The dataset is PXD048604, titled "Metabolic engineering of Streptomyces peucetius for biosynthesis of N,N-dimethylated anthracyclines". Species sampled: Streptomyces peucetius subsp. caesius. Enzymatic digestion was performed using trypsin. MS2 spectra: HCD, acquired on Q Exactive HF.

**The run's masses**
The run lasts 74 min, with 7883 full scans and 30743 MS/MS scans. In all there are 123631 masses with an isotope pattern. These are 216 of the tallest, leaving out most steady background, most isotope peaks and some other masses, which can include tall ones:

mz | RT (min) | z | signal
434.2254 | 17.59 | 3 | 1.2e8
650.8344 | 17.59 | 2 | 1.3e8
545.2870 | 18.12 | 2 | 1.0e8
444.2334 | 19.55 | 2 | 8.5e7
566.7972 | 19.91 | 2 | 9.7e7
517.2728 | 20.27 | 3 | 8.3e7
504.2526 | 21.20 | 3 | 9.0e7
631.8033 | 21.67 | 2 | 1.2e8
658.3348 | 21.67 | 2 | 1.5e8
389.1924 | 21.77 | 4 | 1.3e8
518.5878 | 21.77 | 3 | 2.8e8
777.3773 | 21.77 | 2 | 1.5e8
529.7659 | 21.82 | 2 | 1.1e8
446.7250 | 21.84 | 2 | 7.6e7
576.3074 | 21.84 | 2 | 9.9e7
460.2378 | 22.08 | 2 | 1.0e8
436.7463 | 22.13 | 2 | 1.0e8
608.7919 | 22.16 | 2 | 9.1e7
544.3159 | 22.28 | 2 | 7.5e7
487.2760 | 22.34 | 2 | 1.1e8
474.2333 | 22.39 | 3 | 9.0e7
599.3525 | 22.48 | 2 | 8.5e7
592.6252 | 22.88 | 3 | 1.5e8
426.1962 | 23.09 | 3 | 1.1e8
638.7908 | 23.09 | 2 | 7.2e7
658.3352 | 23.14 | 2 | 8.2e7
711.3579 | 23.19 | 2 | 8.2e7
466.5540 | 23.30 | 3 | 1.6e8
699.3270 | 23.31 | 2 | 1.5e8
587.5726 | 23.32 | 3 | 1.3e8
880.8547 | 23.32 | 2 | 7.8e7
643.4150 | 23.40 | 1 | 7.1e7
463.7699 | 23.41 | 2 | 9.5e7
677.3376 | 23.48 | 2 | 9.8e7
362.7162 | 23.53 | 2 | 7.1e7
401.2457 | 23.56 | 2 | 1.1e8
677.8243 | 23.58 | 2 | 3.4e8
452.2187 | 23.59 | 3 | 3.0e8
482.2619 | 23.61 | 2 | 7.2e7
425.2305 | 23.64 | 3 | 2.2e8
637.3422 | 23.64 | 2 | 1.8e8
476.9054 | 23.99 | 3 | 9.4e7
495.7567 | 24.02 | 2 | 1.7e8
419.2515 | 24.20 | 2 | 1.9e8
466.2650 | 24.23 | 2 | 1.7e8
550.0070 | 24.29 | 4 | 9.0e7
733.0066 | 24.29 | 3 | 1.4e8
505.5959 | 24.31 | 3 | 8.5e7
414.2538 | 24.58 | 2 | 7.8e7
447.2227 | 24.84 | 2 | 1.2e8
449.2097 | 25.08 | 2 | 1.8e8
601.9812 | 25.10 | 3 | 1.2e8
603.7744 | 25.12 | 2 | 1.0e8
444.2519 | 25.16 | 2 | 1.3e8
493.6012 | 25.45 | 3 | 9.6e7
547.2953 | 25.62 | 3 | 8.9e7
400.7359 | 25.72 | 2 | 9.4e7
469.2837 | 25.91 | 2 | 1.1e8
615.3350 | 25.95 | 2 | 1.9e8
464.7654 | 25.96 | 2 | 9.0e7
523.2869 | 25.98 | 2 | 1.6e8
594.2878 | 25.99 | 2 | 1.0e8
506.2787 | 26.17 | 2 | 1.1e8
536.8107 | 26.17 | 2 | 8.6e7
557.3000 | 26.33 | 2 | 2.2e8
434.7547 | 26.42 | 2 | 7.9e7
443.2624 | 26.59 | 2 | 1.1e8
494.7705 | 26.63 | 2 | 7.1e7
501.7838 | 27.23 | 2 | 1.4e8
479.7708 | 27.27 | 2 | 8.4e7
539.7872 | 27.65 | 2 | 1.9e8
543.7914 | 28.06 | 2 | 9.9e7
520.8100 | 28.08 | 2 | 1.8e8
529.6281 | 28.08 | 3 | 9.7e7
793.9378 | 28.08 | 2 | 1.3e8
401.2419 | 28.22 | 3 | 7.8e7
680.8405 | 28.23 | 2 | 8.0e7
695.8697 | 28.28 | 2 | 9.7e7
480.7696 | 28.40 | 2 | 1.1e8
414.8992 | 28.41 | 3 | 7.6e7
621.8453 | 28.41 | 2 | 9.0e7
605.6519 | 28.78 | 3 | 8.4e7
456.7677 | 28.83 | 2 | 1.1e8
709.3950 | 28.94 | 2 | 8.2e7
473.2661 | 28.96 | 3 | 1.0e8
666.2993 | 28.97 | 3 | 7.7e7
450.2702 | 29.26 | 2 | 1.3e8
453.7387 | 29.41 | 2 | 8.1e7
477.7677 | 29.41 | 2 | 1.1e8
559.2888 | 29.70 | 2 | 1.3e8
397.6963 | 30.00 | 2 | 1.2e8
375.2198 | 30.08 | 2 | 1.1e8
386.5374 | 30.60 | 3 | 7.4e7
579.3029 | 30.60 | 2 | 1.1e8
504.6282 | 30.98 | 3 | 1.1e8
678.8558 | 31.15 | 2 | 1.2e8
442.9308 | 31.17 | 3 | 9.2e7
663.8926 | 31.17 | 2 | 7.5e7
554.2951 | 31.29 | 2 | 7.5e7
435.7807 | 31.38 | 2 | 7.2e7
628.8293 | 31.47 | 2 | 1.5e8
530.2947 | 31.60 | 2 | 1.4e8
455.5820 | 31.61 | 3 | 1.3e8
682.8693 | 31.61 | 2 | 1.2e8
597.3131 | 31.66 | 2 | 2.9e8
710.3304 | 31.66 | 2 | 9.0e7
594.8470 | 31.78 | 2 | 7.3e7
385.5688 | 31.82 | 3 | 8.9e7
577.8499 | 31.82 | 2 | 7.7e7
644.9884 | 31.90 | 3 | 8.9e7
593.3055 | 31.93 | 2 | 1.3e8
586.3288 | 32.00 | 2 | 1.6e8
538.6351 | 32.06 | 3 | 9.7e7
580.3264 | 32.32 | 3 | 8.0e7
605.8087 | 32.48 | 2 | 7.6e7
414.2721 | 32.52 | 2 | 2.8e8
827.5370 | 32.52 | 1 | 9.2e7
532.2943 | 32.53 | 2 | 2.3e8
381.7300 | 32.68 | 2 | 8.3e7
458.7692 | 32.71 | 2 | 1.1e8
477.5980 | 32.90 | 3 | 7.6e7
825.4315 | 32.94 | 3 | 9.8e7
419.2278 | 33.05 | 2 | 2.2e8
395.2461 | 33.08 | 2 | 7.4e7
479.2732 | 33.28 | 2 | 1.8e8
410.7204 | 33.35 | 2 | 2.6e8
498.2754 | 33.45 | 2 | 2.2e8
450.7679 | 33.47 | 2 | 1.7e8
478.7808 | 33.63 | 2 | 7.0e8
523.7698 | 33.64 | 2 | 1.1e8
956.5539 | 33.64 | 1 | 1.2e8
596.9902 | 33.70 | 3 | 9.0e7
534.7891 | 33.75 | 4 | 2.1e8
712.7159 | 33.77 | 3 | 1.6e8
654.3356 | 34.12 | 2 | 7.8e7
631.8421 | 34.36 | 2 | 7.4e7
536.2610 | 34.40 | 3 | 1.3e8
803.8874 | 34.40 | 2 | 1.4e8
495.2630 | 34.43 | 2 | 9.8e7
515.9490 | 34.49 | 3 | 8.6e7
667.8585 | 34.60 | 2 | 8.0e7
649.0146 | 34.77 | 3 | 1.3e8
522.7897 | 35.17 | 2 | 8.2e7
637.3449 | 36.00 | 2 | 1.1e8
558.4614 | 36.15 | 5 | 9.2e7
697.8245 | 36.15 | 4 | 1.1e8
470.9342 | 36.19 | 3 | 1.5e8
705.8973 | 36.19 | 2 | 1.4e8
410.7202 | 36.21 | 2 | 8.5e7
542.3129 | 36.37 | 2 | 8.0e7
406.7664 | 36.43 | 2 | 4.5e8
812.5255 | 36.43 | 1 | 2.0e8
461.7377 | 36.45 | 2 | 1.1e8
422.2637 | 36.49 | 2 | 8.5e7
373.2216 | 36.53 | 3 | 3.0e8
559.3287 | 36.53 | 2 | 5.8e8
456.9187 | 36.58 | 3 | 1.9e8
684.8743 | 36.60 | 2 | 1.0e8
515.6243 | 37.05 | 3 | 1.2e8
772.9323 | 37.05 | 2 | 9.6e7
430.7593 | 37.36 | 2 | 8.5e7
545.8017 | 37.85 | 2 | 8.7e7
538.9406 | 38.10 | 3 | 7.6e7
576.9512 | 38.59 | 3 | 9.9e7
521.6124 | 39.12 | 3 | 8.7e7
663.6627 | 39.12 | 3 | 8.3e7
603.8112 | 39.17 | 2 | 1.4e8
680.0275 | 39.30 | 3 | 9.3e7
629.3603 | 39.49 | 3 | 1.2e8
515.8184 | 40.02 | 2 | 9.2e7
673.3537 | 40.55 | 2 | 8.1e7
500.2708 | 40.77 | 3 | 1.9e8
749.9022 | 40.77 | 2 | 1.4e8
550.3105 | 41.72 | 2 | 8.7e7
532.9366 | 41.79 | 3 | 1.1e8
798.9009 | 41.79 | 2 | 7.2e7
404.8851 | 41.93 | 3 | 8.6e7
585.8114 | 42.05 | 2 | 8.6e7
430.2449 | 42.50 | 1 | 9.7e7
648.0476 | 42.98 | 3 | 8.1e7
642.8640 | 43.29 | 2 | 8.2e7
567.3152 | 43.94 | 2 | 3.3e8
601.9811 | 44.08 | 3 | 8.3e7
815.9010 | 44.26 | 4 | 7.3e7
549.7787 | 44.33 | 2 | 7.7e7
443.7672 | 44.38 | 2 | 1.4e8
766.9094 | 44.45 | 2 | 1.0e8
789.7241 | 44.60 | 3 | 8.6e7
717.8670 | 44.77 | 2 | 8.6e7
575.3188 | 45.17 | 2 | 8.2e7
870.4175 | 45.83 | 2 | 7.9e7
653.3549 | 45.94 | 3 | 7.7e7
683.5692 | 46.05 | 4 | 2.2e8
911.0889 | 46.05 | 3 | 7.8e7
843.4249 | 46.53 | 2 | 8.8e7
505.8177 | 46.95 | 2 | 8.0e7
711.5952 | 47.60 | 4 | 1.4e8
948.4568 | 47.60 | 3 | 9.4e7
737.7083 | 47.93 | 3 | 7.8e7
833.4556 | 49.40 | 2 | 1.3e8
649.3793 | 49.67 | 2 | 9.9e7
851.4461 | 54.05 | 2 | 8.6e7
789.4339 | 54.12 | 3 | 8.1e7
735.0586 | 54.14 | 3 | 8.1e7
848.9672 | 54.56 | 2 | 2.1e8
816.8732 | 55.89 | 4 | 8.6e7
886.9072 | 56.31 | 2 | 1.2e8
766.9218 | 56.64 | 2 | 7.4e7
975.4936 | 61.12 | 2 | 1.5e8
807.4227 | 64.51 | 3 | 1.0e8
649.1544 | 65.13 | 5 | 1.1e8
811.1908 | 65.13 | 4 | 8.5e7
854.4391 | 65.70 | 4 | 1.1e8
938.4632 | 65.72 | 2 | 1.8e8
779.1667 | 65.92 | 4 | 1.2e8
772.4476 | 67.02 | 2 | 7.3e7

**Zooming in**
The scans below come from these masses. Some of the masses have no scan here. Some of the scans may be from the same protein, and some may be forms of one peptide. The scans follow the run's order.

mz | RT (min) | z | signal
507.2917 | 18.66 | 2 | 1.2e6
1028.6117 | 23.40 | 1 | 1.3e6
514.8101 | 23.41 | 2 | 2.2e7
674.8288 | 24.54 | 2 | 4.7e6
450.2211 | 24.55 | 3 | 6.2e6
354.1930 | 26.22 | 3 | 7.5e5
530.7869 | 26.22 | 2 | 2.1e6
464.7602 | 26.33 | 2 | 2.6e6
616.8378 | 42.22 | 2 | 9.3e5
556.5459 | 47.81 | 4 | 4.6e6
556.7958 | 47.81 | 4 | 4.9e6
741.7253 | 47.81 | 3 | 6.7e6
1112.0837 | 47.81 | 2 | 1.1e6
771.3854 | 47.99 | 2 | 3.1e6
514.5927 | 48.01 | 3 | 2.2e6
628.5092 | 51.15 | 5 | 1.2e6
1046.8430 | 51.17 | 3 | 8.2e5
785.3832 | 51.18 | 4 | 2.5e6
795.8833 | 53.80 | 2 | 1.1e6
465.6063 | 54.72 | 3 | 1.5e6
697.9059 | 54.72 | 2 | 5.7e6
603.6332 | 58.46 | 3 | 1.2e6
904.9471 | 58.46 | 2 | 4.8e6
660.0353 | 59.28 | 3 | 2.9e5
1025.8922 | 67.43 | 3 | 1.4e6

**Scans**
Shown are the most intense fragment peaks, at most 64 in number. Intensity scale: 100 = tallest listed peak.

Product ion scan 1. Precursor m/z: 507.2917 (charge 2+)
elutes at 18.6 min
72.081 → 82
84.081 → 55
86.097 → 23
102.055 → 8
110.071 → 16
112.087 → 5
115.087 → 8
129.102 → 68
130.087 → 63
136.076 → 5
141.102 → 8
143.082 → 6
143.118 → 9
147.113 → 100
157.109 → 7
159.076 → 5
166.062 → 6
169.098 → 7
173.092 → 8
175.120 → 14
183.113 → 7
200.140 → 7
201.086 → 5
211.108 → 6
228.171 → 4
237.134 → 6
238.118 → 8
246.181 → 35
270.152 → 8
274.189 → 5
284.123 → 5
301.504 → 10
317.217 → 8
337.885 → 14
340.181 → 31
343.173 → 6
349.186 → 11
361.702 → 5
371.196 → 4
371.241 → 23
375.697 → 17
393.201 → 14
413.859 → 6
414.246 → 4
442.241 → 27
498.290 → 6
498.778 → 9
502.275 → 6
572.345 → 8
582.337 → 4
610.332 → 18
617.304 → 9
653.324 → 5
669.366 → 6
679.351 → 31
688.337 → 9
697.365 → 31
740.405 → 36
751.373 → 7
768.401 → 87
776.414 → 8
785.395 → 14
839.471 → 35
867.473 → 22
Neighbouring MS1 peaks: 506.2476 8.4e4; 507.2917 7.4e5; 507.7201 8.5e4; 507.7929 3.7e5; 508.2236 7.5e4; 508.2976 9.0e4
Annotated peaks: [(147.113, "y1 +K"), (246.181, "y2 +V"), (317.217, "y3 +A"), (572.345, "y6 +PAS"), (343.173, "b3 +RGE"), (442.241, "b4 +V"), (270.152, "b5 2+ +P"), (610.332, "b6 +A"), (697.365, "b7 +S"), (349.186, "b7 2+"), (768.401, "b8 +A"), (867.473, "b9 +V"), (129.102, "y1-H2O"), (130.087, "y1-NH3"), (228.171, "y2-H2O"), (839.471, "y9-H2O"), (679.351, "b7-H2O"), (340.181, "b7-H2O 2+"), (751.373, "b8-NH3"), (375.697, "b8-H2O 2+"), (414.246, "a4"), (582.337, "a6"), (669.366, "a7"), (740.405, "a8"), (498.290, "p-H2O 2+"), (498.778, "p-NH3 2+"), (141.102, "PA-CO internal"), (159.076, "AS internal"), (169.098, "PA internal"), (72.081, "imm(V)"), (84.081, "imm(K-NH3)"), (102.055, "imm(E)"), (112.087, "imm(R-NH3)")]
Candidate sequences: {"RGEVPASAVK": 0.99}
Source protein: Pyruvate dehydrogenase E1 component (aceE, A0ABY6I4F2)

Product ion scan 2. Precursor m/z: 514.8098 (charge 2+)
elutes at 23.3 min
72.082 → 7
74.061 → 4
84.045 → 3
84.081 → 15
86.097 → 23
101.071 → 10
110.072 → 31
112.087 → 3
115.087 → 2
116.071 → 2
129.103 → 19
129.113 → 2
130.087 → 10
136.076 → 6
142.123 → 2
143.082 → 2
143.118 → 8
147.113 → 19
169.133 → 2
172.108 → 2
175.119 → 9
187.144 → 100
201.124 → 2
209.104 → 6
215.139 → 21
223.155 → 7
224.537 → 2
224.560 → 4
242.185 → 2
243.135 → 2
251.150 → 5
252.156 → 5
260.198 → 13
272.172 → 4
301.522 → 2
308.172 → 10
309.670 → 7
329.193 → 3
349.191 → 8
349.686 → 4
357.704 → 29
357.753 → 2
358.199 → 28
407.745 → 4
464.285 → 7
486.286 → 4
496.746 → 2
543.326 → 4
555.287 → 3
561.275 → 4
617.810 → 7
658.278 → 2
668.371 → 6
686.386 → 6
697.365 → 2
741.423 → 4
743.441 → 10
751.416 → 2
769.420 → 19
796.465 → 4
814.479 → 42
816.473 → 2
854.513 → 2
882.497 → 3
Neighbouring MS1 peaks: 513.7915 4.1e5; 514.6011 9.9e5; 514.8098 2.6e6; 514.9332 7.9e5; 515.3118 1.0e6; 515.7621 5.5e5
Annotated peaks: [(147.113, "y1 +K"), (260.198, "y2 +I"), (743.441, "y6"), (814.479, "y7 +A"), (407.745, "y7 2+"), (464.285, "y8 2+ +L"), (215.139, "b2 +TL"), (543.326, "b5 +ATR"), (769.420, "b7 +PE"), (882.497, "b8 +I"), (129.103, "y1-H2O"), (130.087, "y1-NH3"), (242.185, "y2-H2O"), (796.465, "y7-H2O"), (751.416, "b7-H2O"), (74.061, "a1"), (187.144, "a2"), (741.423, "a7"), (854.513, "a8"), (243.135, "EI internal"), (329.193, "ATR internal"), (84.045, "imm(E-H2O)"), (84.081, "imm(K-NH3)"), (86.097, "imm(L/I)"), (112.087, "imm(R-NH3)"), (129.113, "imm(R)")]
Candidate sequences: {"TLATRPEIK": 0.99}
Source protein: Phenylacetic acid degradation protein PaaN (paaN, A0ABY6I8R2)

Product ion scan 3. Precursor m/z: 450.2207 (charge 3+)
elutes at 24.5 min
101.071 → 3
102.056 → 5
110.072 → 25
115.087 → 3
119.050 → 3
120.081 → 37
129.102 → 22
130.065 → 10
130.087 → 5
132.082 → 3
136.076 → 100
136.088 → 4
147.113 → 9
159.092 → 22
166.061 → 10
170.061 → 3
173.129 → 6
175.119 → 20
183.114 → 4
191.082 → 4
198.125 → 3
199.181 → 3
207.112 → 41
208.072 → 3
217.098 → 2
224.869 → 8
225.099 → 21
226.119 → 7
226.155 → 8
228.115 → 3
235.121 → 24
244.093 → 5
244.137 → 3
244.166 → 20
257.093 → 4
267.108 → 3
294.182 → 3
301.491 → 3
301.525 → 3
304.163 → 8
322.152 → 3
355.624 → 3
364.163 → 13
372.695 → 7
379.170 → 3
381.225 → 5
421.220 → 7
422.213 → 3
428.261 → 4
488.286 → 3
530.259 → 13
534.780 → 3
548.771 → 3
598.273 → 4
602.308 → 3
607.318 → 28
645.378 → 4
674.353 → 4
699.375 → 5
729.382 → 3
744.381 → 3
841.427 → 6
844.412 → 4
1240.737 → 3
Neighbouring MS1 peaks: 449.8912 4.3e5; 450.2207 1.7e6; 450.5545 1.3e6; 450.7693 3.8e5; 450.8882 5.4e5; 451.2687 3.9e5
Annotated peaks: [(147.113, "y1 +K"), (244.166, "y2 +P"), (381.225, "y3 +H"), (607.318, "y5 +PE"), (304.163, "y5 2+"), (744.381, "y6 +H"), (372.695, "y6 2+"), (841.427, "y7 +P"), (421.220, "y7 2+"), (129.102, "y1-H2O"), (130.087, "y1-NH3"), (226.155, "y2-H2O"), (548.771, "y9-H2O 2+"), (217.098, "b2-H2O"), (207.112, "a2"), (235.121, "PH internal"), (267.108, "EH internal"), (322.152, "SPH internal"), (364.163, "HPE internal"), (598.273, "PHPEH internal"), (102.056, "imm(E)"), (110.072, "imm(H)"), (136.076, "imm(Y)"), (159.092, "imm(W)")]
Candidate sequences: {"AYWSPHPEHPK": 0.99}
Source protein: Phenylacetic acid degradation protein PaaN (paaN, A0ABY6I8R2)

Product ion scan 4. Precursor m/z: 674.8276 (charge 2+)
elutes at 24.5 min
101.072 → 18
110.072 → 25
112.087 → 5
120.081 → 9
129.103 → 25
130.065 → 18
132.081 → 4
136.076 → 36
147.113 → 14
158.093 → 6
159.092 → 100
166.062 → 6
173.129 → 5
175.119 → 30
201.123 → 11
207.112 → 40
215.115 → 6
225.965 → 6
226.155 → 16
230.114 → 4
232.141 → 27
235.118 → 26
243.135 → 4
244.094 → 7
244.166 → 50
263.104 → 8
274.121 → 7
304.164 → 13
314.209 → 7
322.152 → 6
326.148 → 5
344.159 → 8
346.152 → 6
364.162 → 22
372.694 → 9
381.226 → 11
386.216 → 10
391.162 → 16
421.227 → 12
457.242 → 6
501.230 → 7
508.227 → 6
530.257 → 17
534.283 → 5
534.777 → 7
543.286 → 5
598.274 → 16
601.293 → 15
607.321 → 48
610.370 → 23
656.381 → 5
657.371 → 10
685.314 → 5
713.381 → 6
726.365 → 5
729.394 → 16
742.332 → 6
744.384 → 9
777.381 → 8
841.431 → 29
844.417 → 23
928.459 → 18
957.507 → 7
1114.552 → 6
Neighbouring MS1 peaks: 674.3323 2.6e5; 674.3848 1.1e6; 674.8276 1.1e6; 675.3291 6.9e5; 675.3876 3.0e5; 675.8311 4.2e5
The same neutral mass as scan 3, in a different charge state and at about the same time. Shared peaks include scan 3's y2, y3, y5, y5 2+, y6, y6 2+, y7 and y7 2+.
Annotated peaks: [(147.113, "y1 +K"), (244.166, "y2 +P"), (381.226, "y3 +H"), (607.321, "y5 +PE"), (304.164, "y5 2+"), (744.384, "y6 +H"), (372.694, "y6 2+"), (841.431, "y7 +P"), (421.227, "y7 2+"), (928.459, "y8 +S"), (1114.552, "y9 +W"), (508.227, "b4"), (742.332, "b6 +PH"), (129.103, "y1-H2O"), (226.155, "y2-H2O"), (726.365, "y6-H2O"), (207.112, "a2"), (235.118, "PH internal"), (274.121, "WS internal"), (322.152, "SPH internal"), (346.152, "HPE-H2O internal"), (364.162, "HPE internal"), (598.274, "PHPEH internal"), (110.072, "imm(H)"), (136.076, "imm(Y)"), (159.092, "imm(W)")]
Candidate sequences: {"AYWSPHPEHPK": 0.99}
Source protein: Phenylacetic acid degradation protein PaaN (paaN, A0ABY6I8R2)

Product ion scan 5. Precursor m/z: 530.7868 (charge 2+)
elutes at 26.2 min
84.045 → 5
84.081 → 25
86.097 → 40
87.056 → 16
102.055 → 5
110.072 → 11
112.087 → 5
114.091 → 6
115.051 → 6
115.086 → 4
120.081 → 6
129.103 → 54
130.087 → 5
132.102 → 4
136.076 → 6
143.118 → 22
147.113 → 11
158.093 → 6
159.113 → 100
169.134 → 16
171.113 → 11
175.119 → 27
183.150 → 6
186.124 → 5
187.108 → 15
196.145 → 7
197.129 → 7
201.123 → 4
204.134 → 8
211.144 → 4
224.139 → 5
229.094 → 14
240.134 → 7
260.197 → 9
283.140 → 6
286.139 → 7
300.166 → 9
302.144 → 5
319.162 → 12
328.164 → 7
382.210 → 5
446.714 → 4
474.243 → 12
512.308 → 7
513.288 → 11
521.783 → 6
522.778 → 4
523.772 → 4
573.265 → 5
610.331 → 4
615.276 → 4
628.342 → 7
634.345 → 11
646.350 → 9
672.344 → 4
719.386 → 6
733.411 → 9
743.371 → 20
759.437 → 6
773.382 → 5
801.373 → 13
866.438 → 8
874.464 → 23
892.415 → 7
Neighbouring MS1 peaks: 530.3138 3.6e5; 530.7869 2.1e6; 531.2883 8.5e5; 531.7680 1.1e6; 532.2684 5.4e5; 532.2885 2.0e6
Annotated peaks: [(147.113, "y1 +K"), (204.134, "y2 +G"), (319.162, "y3 +N[Deamidated]"), (634.345, "y6 +TTL"), (733.411, "y7 +V"), (115.051, "b2 +GG"), (229.094, "b3 +N"), (328.164, "b4 +V"), (129.103, "y1-H2O"), (130.087, "y1-NH3"), (186.124, "y2-H2O"), (187.108, "y2-NH3"), (87.056, "a2"), (300.166, "a4"), (521.783, "p-H2O 2+"), (286.139, "LN[Deamidated]G internal"), (84.081, "imm(K-NH3)"), (86.097, "imm(L/I)")]
Candidate sequences: {"GGNVVTTLN[Deamidated]GK": 0.99}

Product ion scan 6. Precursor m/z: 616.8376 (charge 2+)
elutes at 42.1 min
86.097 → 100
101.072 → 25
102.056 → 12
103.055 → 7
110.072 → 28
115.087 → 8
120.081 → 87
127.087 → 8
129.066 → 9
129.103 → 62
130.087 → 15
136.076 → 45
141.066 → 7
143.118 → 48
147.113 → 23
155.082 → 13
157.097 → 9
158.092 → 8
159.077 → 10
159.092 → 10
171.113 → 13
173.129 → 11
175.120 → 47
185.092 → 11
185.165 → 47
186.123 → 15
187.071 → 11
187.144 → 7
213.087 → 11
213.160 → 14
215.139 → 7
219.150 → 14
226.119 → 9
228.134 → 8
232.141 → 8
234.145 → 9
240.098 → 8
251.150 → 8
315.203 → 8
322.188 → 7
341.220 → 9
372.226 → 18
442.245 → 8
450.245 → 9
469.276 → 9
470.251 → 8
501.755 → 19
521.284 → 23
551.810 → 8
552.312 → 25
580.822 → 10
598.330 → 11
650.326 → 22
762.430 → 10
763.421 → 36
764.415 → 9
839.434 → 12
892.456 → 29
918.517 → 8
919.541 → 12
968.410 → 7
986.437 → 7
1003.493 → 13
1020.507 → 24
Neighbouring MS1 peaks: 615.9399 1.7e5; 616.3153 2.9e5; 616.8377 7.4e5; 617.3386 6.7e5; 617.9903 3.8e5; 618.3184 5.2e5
Annotated peaks: [(175.120, "y1 +R"), (322.188, "y2 +F"), (450.245, "y3 +Q"), (521.284, "y4 +A"), (650.326, "y5 +E"), (763.421, "y6 +L"), (892.456, "y7 +E"), (1020.507, "y8 +Q"), (213.160, "b2 +IV"), (341.220, "b3 +Q"), (158.092, "y1-NH3"), (1003.493, "y8-NH3"), (501.755, "y8-H2O 2+"), (185.165, "a2"), (228.134, "VQ internal"), (86.097, "imm(L/I)"), (101.072, "imm(Q)"), (102.056, "imm(E)"), (120.081, "imm(F)")]
Candidate sequences: {"IVQELEAQFR": 0.99}
Source protein: Pyruvate dehydrogenase E1 component (aceE, A0ABY6I4F2)

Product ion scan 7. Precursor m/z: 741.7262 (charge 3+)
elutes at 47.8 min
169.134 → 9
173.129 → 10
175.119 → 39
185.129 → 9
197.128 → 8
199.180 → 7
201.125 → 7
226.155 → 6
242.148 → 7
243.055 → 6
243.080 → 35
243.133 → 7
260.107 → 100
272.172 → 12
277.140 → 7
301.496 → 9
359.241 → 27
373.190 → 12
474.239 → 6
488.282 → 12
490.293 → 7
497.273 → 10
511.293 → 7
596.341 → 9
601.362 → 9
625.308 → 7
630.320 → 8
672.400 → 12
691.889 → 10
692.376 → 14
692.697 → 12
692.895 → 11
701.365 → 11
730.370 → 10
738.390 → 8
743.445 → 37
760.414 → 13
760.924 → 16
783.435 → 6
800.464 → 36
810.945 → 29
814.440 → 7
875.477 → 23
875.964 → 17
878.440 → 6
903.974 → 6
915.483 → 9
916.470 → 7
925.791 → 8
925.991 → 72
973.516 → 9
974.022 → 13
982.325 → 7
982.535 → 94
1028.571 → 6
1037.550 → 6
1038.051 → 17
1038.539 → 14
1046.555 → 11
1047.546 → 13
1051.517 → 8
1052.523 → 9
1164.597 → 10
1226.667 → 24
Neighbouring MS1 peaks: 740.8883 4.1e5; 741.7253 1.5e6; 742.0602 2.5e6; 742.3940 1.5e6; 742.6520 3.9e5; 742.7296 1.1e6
Annotated peaks: [(175.119, "y1 +R"), (359.241, "y3 +AI"), (488.282, "y4 +E"), (601.362, "y5 +L"), (672.400, "y6 +A"), (800.464, "y7 +Q"), (915.483, "y8 +D"), (1028.571, "y9 +L"), (1226.667, "y11 +PT"), (691.889, "y12 2+ +R"), (760.414, "y13 2+ +H"), (810.945, "y14 2+ +T"), (875.477, "y15 2+ +E"), (925.991, "y16 2+ +T"), (982.535, "y17 2+ +L"), (1046.555, "y18 2+ +Q"), (260.107, "b2 +MQ"), (373.190, "b3 +L"), (474.239, "b4 +T"), (783.435, "y7-NH3"), (973.516, "y17-H2O 2+"), (974.022, "y17-NH3 2+"), (1037.550, "y18-H2O 2+"), (1038.051, "y18-NH3 2+"), (243.080, "b2-NH3"), (185.129, "AL internal"), (242.148, "QL internal"), (243.133, "LE internal")]
Candidate sequences: {"MQLTETHRPTLDQALEAIR": 0.99}
Source protein: Phenylacetic acid degradation protein PaaN (paaN, A0ABY6I8R2)

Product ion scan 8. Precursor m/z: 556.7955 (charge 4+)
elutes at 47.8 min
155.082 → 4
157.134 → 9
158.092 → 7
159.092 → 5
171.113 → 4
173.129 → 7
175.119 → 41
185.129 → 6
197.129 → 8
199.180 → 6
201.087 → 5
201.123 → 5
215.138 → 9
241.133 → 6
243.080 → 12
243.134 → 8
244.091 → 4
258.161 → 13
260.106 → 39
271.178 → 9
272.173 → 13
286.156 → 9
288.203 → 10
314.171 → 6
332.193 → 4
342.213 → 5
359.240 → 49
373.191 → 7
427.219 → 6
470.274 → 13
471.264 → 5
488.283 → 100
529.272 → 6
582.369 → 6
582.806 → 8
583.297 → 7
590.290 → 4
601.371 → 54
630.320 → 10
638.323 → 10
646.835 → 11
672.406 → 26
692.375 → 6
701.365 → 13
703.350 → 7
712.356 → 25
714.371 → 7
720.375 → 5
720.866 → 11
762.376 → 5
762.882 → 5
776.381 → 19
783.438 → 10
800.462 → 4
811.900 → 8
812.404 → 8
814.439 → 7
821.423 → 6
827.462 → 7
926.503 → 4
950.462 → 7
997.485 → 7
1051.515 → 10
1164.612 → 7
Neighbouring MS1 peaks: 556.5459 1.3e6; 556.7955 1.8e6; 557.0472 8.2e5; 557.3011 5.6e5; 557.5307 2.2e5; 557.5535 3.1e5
Annotated peaks: [(175.119, "y1 +R"), (288.203, "y2 +I"), (359.240, "y3 +A"), (488.283, "y4 +E"), (601.371, "y5 +L"), (672.406, "y6 +A"), (800.462, "y7 +Q"), (260.106, "b2 +MQ"), (373.191, "b3 +L"), (997.485, "b8"), (712.356, "b12 2+"), (776.381, "b13 2+ +Q"), (811.900, "b14 2+ +A"), (158.092, "y1-NH3"), (271.178, "y2-NH3"), (342.213, "y3-NH3"), (470.274, "y4-H2O"), (783.438, "y7-NH3"), (243.080, "b2-NH3"), (703.350, "b12-H2O 2+"), (157.134, "AL-CO internal"), (185.129, "AL internal"), (197.129, "LT-H2O internal"), (201.087, "EA internal"), (215.138, "LT internal"), (243.134, "LE internal"), (244.091, "DQ internal"), (314.171, "ALE internal"), (427.219, "PTLD internal"), (812.404, "b14 2+ isotope")]
Candidate sequences: {"MQLTETHRPTLDQALEAIR at M+1": 0.99}
Source protein: Phenylacetic acid degradation protein PaaN (paaN, A0ABY6I8R2)

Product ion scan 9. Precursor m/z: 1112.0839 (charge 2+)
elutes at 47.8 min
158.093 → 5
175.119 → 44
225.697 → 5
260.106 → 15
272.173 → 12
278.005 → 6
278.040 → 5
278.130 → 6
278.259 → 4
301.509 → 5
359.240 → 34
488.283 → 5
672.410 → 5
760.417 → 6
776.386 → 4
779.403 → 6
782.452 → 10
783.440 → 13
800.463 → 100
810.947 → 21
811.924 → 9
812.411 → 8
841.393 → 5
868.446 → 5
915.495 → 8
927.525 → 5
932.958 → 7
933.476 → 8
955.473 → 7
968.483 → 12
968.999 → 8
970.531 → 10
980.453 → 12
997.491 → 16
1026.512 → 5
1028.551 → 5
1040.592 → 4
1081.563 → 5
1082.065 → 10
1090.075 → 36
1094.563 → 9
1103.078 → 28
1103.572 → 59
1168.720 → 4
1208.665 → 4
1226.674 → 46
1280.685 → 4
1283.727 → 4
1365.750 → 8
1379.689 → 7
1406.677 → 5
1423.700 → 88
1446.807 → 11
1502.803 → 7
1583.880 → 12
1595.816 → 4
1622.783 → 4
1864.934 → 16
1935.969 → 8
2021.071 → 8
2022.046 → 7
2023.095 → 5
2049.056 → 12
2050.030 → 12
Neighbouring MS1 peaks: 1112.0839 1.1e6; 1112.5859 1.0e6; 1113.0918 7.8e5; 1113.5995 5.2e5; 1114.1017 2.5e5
The same neutral mass as scan 7, at another charge and at about the same time. Shared peaks include that scan's y3, y4, y6, y7, y8, y11, y13 2+ and y14 2+.
Annotated peaks: [(175.119, "y1 +R"), (359.240, "y3 +AI"), (488.283, "y4 +E"), (672.410, "y6 +AL"), (800.463, "y7 +Q"), (915.495, "y8 +D"), (1226.674, "y11 +PTL"), (760.417, "y13 2+ +HR"), (810.947, "y14 2+ +T"), (260.106, "b2 +MQ"), (841.393, "b7"), (997.491, "b8 +R"), (1423.700, "b12"), (776.386, "b13 2+ +Q"), (1622.783, "b14 +A"), (868.446, "b15 2+ +L"), (1864.934, "b16 +E"), (932.958, "b16 2+"), (1935.969, "b17 +A"), (968.483, "b17 2+"), (2049.056, "b18 +I"), (158.093, "y1-NH3"), (782.452, "y7-H2O"), (783.440, "y7-NH3"), (1208.665, "y11-H2O"), (1365.750, "y12-NH3"), (1502.803, "y13-NH3"), (980.453, "b8-NH3"), (1406.677, "b12-NH3"), (1103.078, "p-H2O 2+"), (1103.572, "p-NH3 2+")]
Candidate sequences: {"MQLTETHRPTLDQALEAIR": 0.99}
Source protein: Phenylacetic acid degradation protein PaaN (paaN, A0ABY6I8R2)

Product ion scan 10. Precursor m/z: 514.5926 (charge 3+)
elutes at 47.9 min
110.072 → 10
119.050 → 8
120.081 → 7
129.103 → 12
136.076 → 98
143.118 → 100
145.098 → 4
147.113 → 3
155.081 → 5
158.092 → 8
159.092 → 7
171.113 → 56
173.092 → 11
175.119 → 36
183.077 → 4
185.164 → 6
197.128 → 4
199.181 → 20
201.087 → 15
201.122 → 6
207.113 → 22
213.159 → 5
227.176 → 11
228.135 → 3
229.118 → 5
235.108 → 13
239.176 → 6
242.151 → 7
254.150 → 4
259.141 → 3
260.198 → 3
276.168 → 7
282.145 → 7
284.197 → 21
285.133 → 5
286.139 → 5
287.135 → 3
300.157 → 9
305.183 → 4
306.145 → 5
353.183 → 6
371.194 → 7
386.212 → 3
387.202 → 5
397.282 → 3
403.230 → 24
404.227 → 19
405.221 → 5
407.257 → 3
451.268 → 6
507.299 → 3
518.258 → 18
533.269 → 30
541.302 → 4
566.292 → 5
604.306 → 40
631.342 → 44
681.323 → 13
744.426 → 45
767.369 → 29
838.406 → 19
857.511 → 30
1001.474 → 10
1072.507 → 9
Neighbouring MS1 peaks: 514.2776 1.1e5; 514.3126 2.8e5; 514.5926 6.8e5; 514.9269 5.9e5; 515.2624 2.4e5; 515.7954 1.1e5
Annotated peaks: [(175.119, "y1 +R"), (276.168, "y2 +T"), (404.227, "y3 +Q"), (533.269, "y4 +E"), (604.306, "y5 +A"), (767.369, "y6 +Y"), (838.406, "y7 +A"), (1001.474, "y8 +Y"), (1072.507, "y9 +A"), (171.113, "b2 +GL"), (300.157, "b3 +E"), (371.194, "b4 +A"), (541.302, "b6 +VA"), (158.092, "y1-NH3"), (259.141, "y2-NH3"), (386.212, "y3-H2O"), (387.202, "y3-NH3"), (282.145, "b3-H2O"), (353.183, "b4-H2O"), (143.118, "a2"), (173.092, "EA-CO internal"), (183.077, "EA-H2O internal"), (201.087, "EA internal"), (207.113, "AY-CO internal"), (235.108, "AY internal"), (242.151, "AVA internal"), (306.145, "AYA internal"), (136.076, "imm(Y)")]
Candidate sequences: {"GLEAVAYAYAEQTR": 0.99}
Source protein: Phenylacetic acid degradation protein PaaN (paaN, A0ABY6I8R2)
Probably mixed in: AVILLDVER (2+, m/z 514.31): b3 284.197, b4 397.282, y3 403.230, y4 518.258, y5 631.342, y6 744.426, y7 857.511

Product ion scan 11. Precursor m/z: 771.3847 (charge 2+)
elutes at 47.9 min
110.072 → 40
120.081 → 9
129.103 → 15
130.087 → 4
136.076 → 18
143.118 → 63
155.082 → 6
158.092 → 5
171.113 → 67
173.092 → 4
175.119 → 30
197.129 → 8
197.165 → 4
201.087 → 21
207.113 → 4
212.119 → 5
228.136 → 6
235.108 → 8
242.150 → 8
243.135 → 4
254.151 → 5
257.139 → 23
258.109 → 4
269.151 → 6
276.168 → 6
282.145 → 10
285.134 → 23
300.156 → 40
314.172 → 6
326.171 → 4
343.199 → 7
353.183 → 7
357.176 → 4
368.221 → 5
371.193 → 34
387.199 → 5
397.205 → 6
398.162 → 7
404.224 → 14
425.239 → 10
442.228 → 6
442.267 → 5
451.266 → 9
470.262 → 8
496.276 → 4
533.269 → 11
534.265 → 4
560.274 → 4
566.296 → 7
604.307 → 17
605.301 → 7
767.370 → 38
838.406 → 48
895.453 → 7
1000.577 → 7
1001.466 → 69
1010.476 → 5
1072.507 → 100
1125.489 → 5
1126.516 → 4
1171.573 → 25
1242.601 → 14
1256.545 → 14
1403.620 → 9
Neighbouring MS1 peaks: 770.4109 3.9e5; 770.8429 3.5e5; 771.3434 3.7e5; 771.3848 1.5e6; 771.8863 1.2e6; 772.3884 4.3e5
Same neutral mass as scan 10, in a different charge state and at about the same time. Shared peaks include scan 10's y2, y3, y4, y5, y6, y7, y8 and y9.
Annotated peaks: [(175.119, "y1 +R"), (276.168, "y2 +T"), (404.224, "y3 +Q"), (533.269, "y4 +E"), (604.307, "y5 +A"), (767.370, "y6 +Y"), (838.406, "y7 +A"), (1001.466, "y8 +Y"), (1072.507, "y9 +A"), (1171.573, "y10 +V"), (1242.601, "y11 +A"), (171.113, "b2 +GL"), (300.156, "b3 +E"), (371.193, "b4 +A"), (470.262, "b5 +V"), (158.092, "y1-NH3"), (387.199, "y3-NH3"), (282.145, "b3-H2O"), (353.183, "b4-H2O"), (143.118, "a2"), (343.199, "a4"), (442.267, "a5"), (173.092, "EA-CO internal"), (201.087, "EA internal"), (207.113, "AY-CO internal"), (235.108, "AY internal"), (242.150, "AVA internal"), (243.135, "LE internal"), (258.109, "EQ internal"), (314.172, "LEA internal"), (136.076, "imm(Y)")]
Candidate sequences: {"GLEAVAYAYAEQTR": 0.99}
Source protein: Phenylacetic acid degradation protein PaaN (paaN, A0ABY6I8R2)

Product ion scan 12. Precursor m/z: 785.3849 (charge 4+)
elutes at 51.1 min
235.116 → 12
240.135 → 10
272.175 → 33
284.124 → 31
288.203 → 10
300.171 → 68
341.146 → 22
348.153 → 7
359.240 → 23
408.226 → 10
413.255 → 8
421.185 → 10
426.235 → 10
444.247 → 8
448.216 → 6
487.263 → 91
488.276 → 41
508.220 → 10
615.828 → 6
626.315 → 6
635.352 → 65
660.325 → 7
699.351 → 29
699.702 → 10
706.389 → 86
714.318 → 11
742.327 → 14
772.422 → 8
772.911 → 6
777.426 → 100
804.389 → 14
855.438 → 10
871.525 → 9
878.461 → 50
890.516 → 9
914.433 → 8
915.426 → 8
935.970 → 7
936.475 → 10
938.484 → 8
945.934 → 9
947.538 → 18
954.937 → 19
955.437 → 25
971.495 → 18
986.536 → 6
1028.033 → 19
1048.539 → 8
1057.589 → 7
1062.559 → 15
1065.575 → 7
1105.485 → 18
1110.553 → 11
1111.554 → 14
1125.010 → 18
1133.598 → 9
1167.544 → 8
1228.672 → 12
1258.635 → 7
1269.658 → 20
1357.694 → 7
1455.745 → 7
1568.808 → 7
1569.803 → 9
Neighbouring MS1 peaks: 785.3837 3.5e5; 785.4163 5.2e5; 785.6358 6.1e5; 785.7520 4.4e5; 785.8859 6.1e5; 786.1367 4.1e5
Annotated peaks: [(288.203, "y2 +LR"), (359.240, "y3 +A"), (635.352, "y5 +FE"), (706.389, "y6 +A"), (777.426, "y7 +A"), (890.516, "y8 +L"), (947.538, "y9 +G"), (1062.559, "y10 +D"), (1133.598, "y11 +A"), (615.828, "y12 2+ +P"), (421.185, "b3 +AYW"), (508.220, "b4 +S"), (742.327, "b6 +PH"), (1105.485, "b9 +PEH"), (954.937, "b17 2+"), (1125.010, "b21 2+"), (945.934, "b17-H2O 2+"), (240.135, "APA internal"), (284.124, "PAD internal"), (341.146, "PADG internal"), (348.153, "AFE internal"), (955.437, "b17 2+ isotope")]
Candidate sequences: {"AYWSPHPEHPKAYGESAPADGLAAFEALR": 0.99}
Source protein: Phenylacetic acid degradation protein PaaN (paaN, A0ABY6I8R2)

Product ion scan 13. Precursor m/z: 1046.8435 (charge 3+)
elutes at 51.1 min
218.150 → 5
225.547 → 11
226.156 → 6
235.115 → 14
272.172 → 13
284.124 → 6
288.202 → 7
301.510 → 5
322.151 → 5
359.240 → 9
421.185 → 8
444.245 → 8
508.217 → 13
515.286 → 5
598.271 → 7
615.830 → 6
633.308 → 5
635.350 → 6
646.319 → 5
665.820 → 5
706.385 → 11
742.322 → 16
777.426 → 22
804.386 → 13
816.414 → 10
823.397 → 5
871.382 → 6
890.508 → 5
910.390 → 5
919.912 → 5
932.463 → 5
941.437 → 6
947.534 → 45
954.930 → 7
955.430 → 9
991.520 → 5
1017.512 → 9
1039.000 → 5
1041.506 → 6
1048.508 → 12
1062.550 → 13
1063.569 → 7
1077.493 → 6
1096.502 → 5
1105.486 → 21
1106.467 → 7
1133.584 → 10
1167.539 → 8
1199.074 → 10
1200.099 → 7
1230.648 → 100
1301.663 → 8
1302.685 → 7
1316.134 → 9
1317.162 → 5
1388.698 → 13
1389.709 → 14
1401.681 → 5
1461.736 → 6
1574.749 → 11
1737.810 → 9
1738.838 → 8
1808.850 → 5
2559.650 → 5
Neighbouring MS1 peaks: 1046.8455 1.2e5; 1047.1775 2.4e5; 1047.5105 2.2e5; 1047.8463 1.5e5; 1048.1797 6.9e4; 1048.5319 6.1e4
The same neutral mass as scan 12, at another charge and at about the same time. The peaks in common include that scan's y5, y6, y7, y8, y9, y10, y11 and y12 2+.
Annotated peaks: [(288.202, "y2 +LR"), (359.240, "y3 +A"), (635.350, "y5 +FE"), (706.385, "y6 +A"), (777.426, "y7 +A"), (890.508, "y8 +L"), (947.534, "y9 +G"), (1062.550, "y10 +D"), (1133.584, "y11 +A"), (1230.648, "y12 +P"), (615.830, "y12 2+"), (1301.663, "y13 +A"), (1388.698, "y14 +S"), (1737.810, "y17 +YGE"), (1808.850, "y18 +A"), (1017.512, "y20 2+ +PK"), (1199.074, "y23 2+ +PEH"), (1316.134, "y25 2+ +PH"), (421.185, "b3 +AYW"), (508.217, "b4 +S"), (742.322, "b6 +PH"), (1105.486, "b9 +PEH"), (665.820, "b11 2+ +PK"), (1401.681, "b12 +A"), (954.930, "b17 2+"), (1039.000, "b19 2+ +PA"), (1096.502, "b20 2+ +D"), (1077.493, "a9"), (226.156, "PK internal"), (284.124, "PAD internal"), (322.151, "SPH internal"), (598.271, "PHPEH internal"), (646.319, "PKAYGE internal"), (955.430, "b17 2+ isotope"), (1389.709, "y14 isotope")]
Candidate sequences: {"AYWSPHPEHPKAYGESAPADGLAAFEALR": 0.99}
Source protein: Phenylacetic acid degradation protein PaaN (paaN, A0ABY6I8R2)

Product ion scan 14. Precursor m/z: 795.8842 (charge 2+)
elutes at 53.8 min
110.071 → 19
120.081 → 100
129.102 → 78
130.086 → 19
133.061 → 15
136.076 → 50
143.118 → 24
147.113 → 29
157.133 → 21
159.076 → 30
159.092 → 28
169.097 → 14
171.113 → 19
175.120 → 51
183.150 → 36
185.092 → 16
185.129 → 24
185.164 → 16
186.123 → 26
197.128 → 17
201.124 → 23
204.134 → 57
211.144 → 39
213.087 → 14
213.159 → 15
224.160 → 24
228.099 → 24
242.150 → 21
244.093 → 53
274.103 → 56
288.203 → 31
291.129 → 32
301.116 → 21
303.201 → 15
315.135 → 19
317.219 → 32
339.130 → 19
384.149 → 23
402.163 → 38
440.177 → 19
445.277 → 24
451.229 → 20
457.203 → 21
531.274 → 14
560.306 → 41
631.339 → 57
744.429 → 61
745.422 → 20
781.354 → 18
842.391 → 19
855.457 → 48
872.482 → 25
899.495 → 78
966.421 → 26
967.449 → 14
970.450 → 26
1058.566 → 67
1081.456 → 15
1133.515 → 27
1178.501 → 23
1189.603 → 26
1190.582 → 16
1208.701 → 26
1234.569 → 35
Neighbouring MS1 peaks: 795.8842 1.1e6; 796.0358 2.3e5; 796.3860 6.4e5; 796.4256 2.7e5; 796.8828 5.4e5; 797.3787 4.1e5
Annotated peaks: [(147.113, "y1 +K"), (204.134, "y2 +G"), (317.219, "y3 +L"), (445.277, "y4 +Q"), (560.306, "y5 +D"), (631.339, "y6 +A"), (744.429, "y7 +L"), (872.482, "y8 +Q"), (1058.566, "y9 +W"), (1189.603, "y10 +M"), (159.076, "b2 +TG"), (274.103, "b3 +D"), (402.163, "b4 +Q"), (129.102, "y1-H2O"), (130.086, "y1-NH3"), (186.123, "y2-H2O"), (855.457, "y8-NH3"), (384.149, "b4-H2O"), (301.116, "GDQ internal"), (159.092, "imm(W)")]
Candidate sequences: {"TGDQMWQLADQLGK": 0.99}
Source protein: Pyruvate dehydrogenase E1 component (aceE, A0ABY6I4F2)
Probably mixed in: KMGAFGEEFPLPDGGAGASDFER (3+, m/z 795.70): y1 175.120, y3 451.229, y10 966.421, y11 1081.456, y12 1178.501

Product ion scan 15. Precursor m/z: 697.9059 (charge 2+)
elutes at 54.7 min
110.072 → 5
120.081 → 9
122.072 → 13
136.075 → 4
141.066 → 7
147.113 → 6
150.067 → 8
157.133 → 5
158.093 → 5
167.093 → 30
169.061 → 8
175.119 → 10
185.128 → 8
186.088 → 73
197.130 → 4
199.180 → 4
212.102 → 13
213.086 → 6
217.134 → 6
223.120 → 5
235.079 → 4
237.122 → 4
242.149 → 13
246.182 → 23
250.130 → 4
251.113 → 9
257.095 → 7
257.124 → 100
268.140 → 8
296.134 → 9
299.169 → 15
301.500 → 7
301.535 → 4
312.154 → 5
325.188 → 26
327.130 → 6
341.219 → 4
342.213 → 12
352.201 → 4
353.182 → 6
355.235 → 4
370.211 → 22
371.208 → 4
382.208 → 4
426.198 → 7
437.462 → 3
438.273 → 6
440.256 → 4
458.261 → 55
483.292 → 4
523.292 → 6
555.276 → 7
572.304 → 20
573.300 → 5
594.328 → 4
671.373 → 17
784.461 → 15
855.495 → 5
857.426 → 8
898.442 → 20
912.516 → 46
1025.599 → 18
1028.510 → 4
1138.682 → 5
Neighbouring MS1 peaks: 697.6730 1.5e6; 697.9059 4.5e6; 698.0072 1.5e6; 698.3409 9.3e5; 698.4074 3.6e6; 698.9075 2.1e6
Annotated peaks: [(147.113, "y1 +K"), (246.182, "y2 +V"), (458.261, "y4 +PD"), (572.304, "y5 +N"), (671.373, "y6 +V"), (784.461, "y7 +L"), (855.495, "y8 +A"), (912.516, "y9 +G"), (1025.599, "y10 +L"), (1138.682, "y11 +L"), (186.088, "b2 +AN"), (257.124, "b3 +A"), (370.211, "b4 +L"), (483.292, "b5 +L"), (555.276, "y5-NH3"), (169.061, "b2-NH3"), (352.201, "b4-H2O"), (353.182, "b4-NH3"), (523.292, "b6-NH3"), (594.328, "b7-NH3"), (158.093, "a2"), (342.213, "a4"), (157.133, "AL-CO internal"), (185.128, "AL internal"), (212.102, "NP internal"), (213.086, "PD internal"), (242.149, "LGA internal"), (299.169, "NAL internal"), (312.154, "PDV internal"), (327.130, "NPD internal"), (341.219, "GALV internal"), (355.235, "ALLG internal"), (426.198, "VNPD internal")]
Candidate sequences: {"ANALLGALVNPDVK": 0.99}
Source protein: Phenylacetic acid degradation protein PaaN (paaN, A0ABY6I8R2)

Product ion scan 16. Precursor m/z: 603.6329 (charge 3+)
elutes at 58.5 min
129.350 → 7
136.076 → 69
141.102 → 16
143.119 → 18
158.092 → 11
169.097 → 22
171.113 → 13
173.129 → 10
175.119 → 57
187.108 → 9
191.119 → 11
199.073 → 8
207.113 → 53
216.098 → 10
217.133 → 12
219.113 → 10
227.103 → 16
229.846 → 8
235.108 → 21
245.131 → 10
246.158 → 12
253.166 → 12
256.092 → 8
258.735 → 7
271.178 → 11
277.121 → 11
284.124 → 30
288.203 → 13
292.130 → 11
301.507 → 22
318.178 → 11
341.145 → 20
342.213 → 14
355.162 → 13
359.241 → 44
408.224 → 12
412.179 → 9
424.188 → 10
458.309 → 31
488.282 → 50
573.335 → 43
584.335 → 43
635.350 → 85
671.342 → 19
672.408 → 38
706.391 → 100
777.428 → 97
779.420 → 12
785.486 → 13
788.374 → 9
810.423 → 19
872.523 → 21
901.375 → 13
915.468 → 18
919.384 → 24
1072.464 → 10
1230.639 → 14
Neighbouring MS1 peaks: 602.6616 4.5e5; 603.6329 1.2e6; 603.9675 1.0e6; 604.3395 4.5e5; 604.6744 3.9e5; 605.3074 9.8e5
Compared with scan 13, this peptide measures about 1329.63 Da lighter. Recurring here: that scan's y2, y3, y5, y6, y7 and y12.
Annotated peaks: [(175.119, "y1 +R"), (288.203, "y2 +L"), (359.241, "y3 +A"), (488.282, "y4 +E"), (635.350, "y5 +F"), (318.178, "y5 2+"), (706.391, "y6 +A"), (777.428, "y7 +A"), (1230.639, "y12"), (235.108, "b2 +AY"), (292.130, "b3 +G"), (919.384, "b10"), (158.092, "y1-NH3"), (271.178, "y2-NH3"), (342.213, "y3-NH3"), (901.375, "b10-H2O"), (207.113, "a2"), (141.102, "AP-CO internal"), (143.119, "GL-CO internal"), (169.097, "AP internal"), (171.113, "GL internal"), (191.119, "AF-CO internal"), (219.113, "AF internal"), (277.121, "FE internal"), (284.124, "PAD internal"), (341.145, "PADG internal"), (355.162, "APAD internal"), (136.076, "imm(Y)")]
Candidate sequences: {"AYGESAPADGLAAFEALR": 0.99}
Source protein: Phenylacetic acid degradation protein PaaN (paaN, A0ABY6I8R2)
Probably mixed in: LRWQPEQSLVDVLAR (3+, m/z 604.01): y2 246.158, y4 458.309, y5 573.335, b4 584.335, y6 672.408, y7 785.486, b6 810.423, y8 872.523

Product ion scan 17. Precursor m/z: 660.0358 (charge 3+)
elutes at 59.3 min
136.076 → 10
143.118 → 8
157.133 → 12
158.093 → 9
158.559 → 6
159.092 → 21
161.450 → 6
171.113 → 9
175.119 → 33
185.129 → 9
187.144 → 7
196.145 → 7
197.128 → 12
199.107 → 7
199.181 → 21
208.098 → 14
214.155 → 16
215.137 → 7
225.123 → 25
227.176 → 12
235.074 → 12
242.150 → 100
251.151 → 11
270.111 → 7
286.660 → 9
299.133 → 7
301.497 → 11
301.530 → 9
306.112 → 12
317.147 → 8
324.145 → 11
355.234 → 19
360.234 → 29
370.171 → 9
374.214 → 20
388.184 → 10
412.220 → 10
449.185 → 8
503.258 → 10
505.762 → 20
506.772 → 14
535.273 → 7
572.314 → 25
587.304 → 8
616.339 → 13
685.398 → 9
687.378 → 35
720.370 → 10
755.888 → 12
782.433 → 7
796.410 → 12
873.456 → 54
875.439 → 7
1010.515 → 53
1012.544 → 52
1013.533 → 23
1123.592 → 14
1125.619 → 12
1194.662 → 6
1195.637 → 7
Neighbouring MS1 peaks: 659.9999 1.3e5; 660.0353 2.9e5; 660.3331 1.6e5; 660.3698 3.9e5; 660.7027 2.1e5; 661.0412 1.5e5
Annotated peaks: [(175.119, "y1 +R"), (374.214, "y3 +AQ"), (503.258, "y4 +E"), (616.339, "y5 +L"), (687.378, "y6 +A"), (873.456, "y7 +W"), (1010.515, "y8 +H"), (505.762, "y8 2+"), (1123.592, "y9 +I"), (720.370, "y13 2+"), (755.888, "y14 2+ +A"), (242.150, "b2 +LQ"), (355.234, "b3 +L"), (158.093, "y1-NH3"), (225.123, "b2-NH3"), (214.155, "a2"), (157.133, "LA-CO internal"), (185.129, "LA internal"), (199.181, "LL-CO internal"), (227.176, "LL internal"), (251.151, "IH internal"), (317.147, "ASGT internal"), (324.145, "HW internal"), (159.092, "imm(W)")]
Candidate sequences: {"LQLLASGTAIHWALEAQR": 0.99}
Source protein: Pyruvate dehydrogenase E1 component (aceE, A0ABY6I4F2)

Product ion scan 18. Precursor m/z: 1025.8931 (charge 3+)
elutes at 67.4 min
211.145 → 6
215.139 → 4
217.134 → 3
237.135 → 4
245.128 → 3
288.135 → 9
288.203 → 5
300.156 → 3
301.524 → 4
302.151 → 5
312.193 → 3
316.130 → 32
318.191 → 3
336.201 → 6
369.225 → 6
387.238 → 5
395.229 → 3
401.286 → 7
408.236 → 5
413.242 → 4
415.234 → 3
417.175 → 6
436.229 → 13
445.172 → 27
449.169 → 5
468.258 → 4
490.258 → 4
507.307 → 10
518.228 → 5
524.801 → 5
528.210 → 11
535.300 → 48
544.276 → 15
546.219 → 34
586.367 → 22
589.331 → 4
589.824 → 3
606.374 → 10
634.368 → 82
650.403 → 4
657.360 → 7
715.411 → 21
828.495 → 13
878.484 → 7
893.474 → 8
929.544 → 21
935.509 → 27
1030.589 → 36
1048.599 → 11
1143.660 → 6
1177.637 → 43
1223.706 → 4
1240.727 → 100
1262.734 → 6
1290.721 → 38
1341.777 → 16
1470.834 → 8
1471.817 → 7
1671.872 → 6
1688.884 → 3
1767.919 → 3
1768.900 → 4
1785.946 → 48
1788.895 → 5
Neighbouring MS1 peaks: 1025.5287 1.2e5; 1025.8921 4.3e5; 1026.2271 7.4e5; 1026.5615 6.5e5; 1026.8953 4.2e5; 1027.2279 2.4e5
Annotated peaks: nothing assigned
Candidate sequences: no confident match

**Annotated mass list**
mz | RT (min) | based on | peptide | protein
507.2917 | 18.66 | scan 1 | RGEVPASAVK | aceE
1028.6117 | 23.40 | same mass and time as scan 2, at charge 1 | TLATRPEIK | paaN
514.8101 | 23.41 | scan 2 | TLATRPEIK | paaN
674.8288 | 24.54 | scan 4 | AYWSPHPEHPK | paaN
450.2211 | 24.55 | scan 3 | AYWSPHPEHPK | paaN
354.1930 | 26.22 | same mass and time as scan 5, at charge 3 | GGNVVTTLN[Deamidated]GK | -
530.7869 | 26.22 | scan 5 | GGNVVTTLN[Deamidated]GK | -
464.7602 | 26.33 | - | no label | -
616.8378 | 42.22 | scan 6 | IVQELEAQFR | aceE
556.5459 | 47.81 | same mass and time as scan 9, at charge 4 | MQLTETHRPTLDQALEAIR | paaN
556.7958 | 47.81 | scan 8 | MQLTETHRPTLDQALEAIR at M+1 | paaN
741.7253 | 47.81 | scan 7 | MQLTETHRPTLDQALEAIR | paaN
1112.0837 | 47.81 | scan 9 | MQLTETHRPTLDQALEAIR | paaN
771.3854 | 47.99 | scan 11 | GLEAVAYAYAEQTR | paaN
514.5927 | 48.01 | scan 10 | GLEAVAYAYAEQTR | paaN
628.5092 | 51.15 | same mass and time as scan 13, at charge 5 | AYWSPHPEHPKAYGESAPADGLAAFEALR | paaN
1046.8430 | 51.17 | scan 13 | AYWSPHPEHPKAYGESAPADGLAAFEALR | paaN
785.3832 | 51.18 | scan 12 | AYWSPHPEHPKAYGESAPADGLAAFEALR | paaN
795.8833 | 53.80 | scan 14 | TGDQMWQLADQLGK | aceE
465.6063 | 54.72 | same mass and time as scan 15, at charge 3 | ANALLGALVNPDVK | paaN
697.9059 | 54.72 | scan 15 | ANALLGALVNPDVK | paaN
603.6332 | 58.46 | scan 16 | AYGESAPADGLAAFEALR | paaN
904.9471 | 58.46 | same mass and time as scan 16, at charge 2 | AYGESAPADGLAAFEALR | paaN
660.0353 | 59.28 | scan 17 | LQLLASGTAIHWALEAQR | aceE
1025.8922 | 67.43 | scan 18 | no label | -

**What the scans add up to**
- Scans 1, 6, 14 and 17: 4 peptides of Pyruvate dehydrogenase E1 component (aceE, A0ABY6I4F2). These scans cover residues 281-290, 620-633, 741-758 and 872-881 of its 889 residues.
- Scans 2, 3, 4, 7, 8, 9, 10, 11, 12, 13, 15 and 16: 7 peptides of Phenylacetic acid degradation protein PaaN (paaN, A0ABY6I8R2). These scans cover residues 1-19, 22-50, 152-165, 271-279 and 382-395 of its 559 residues.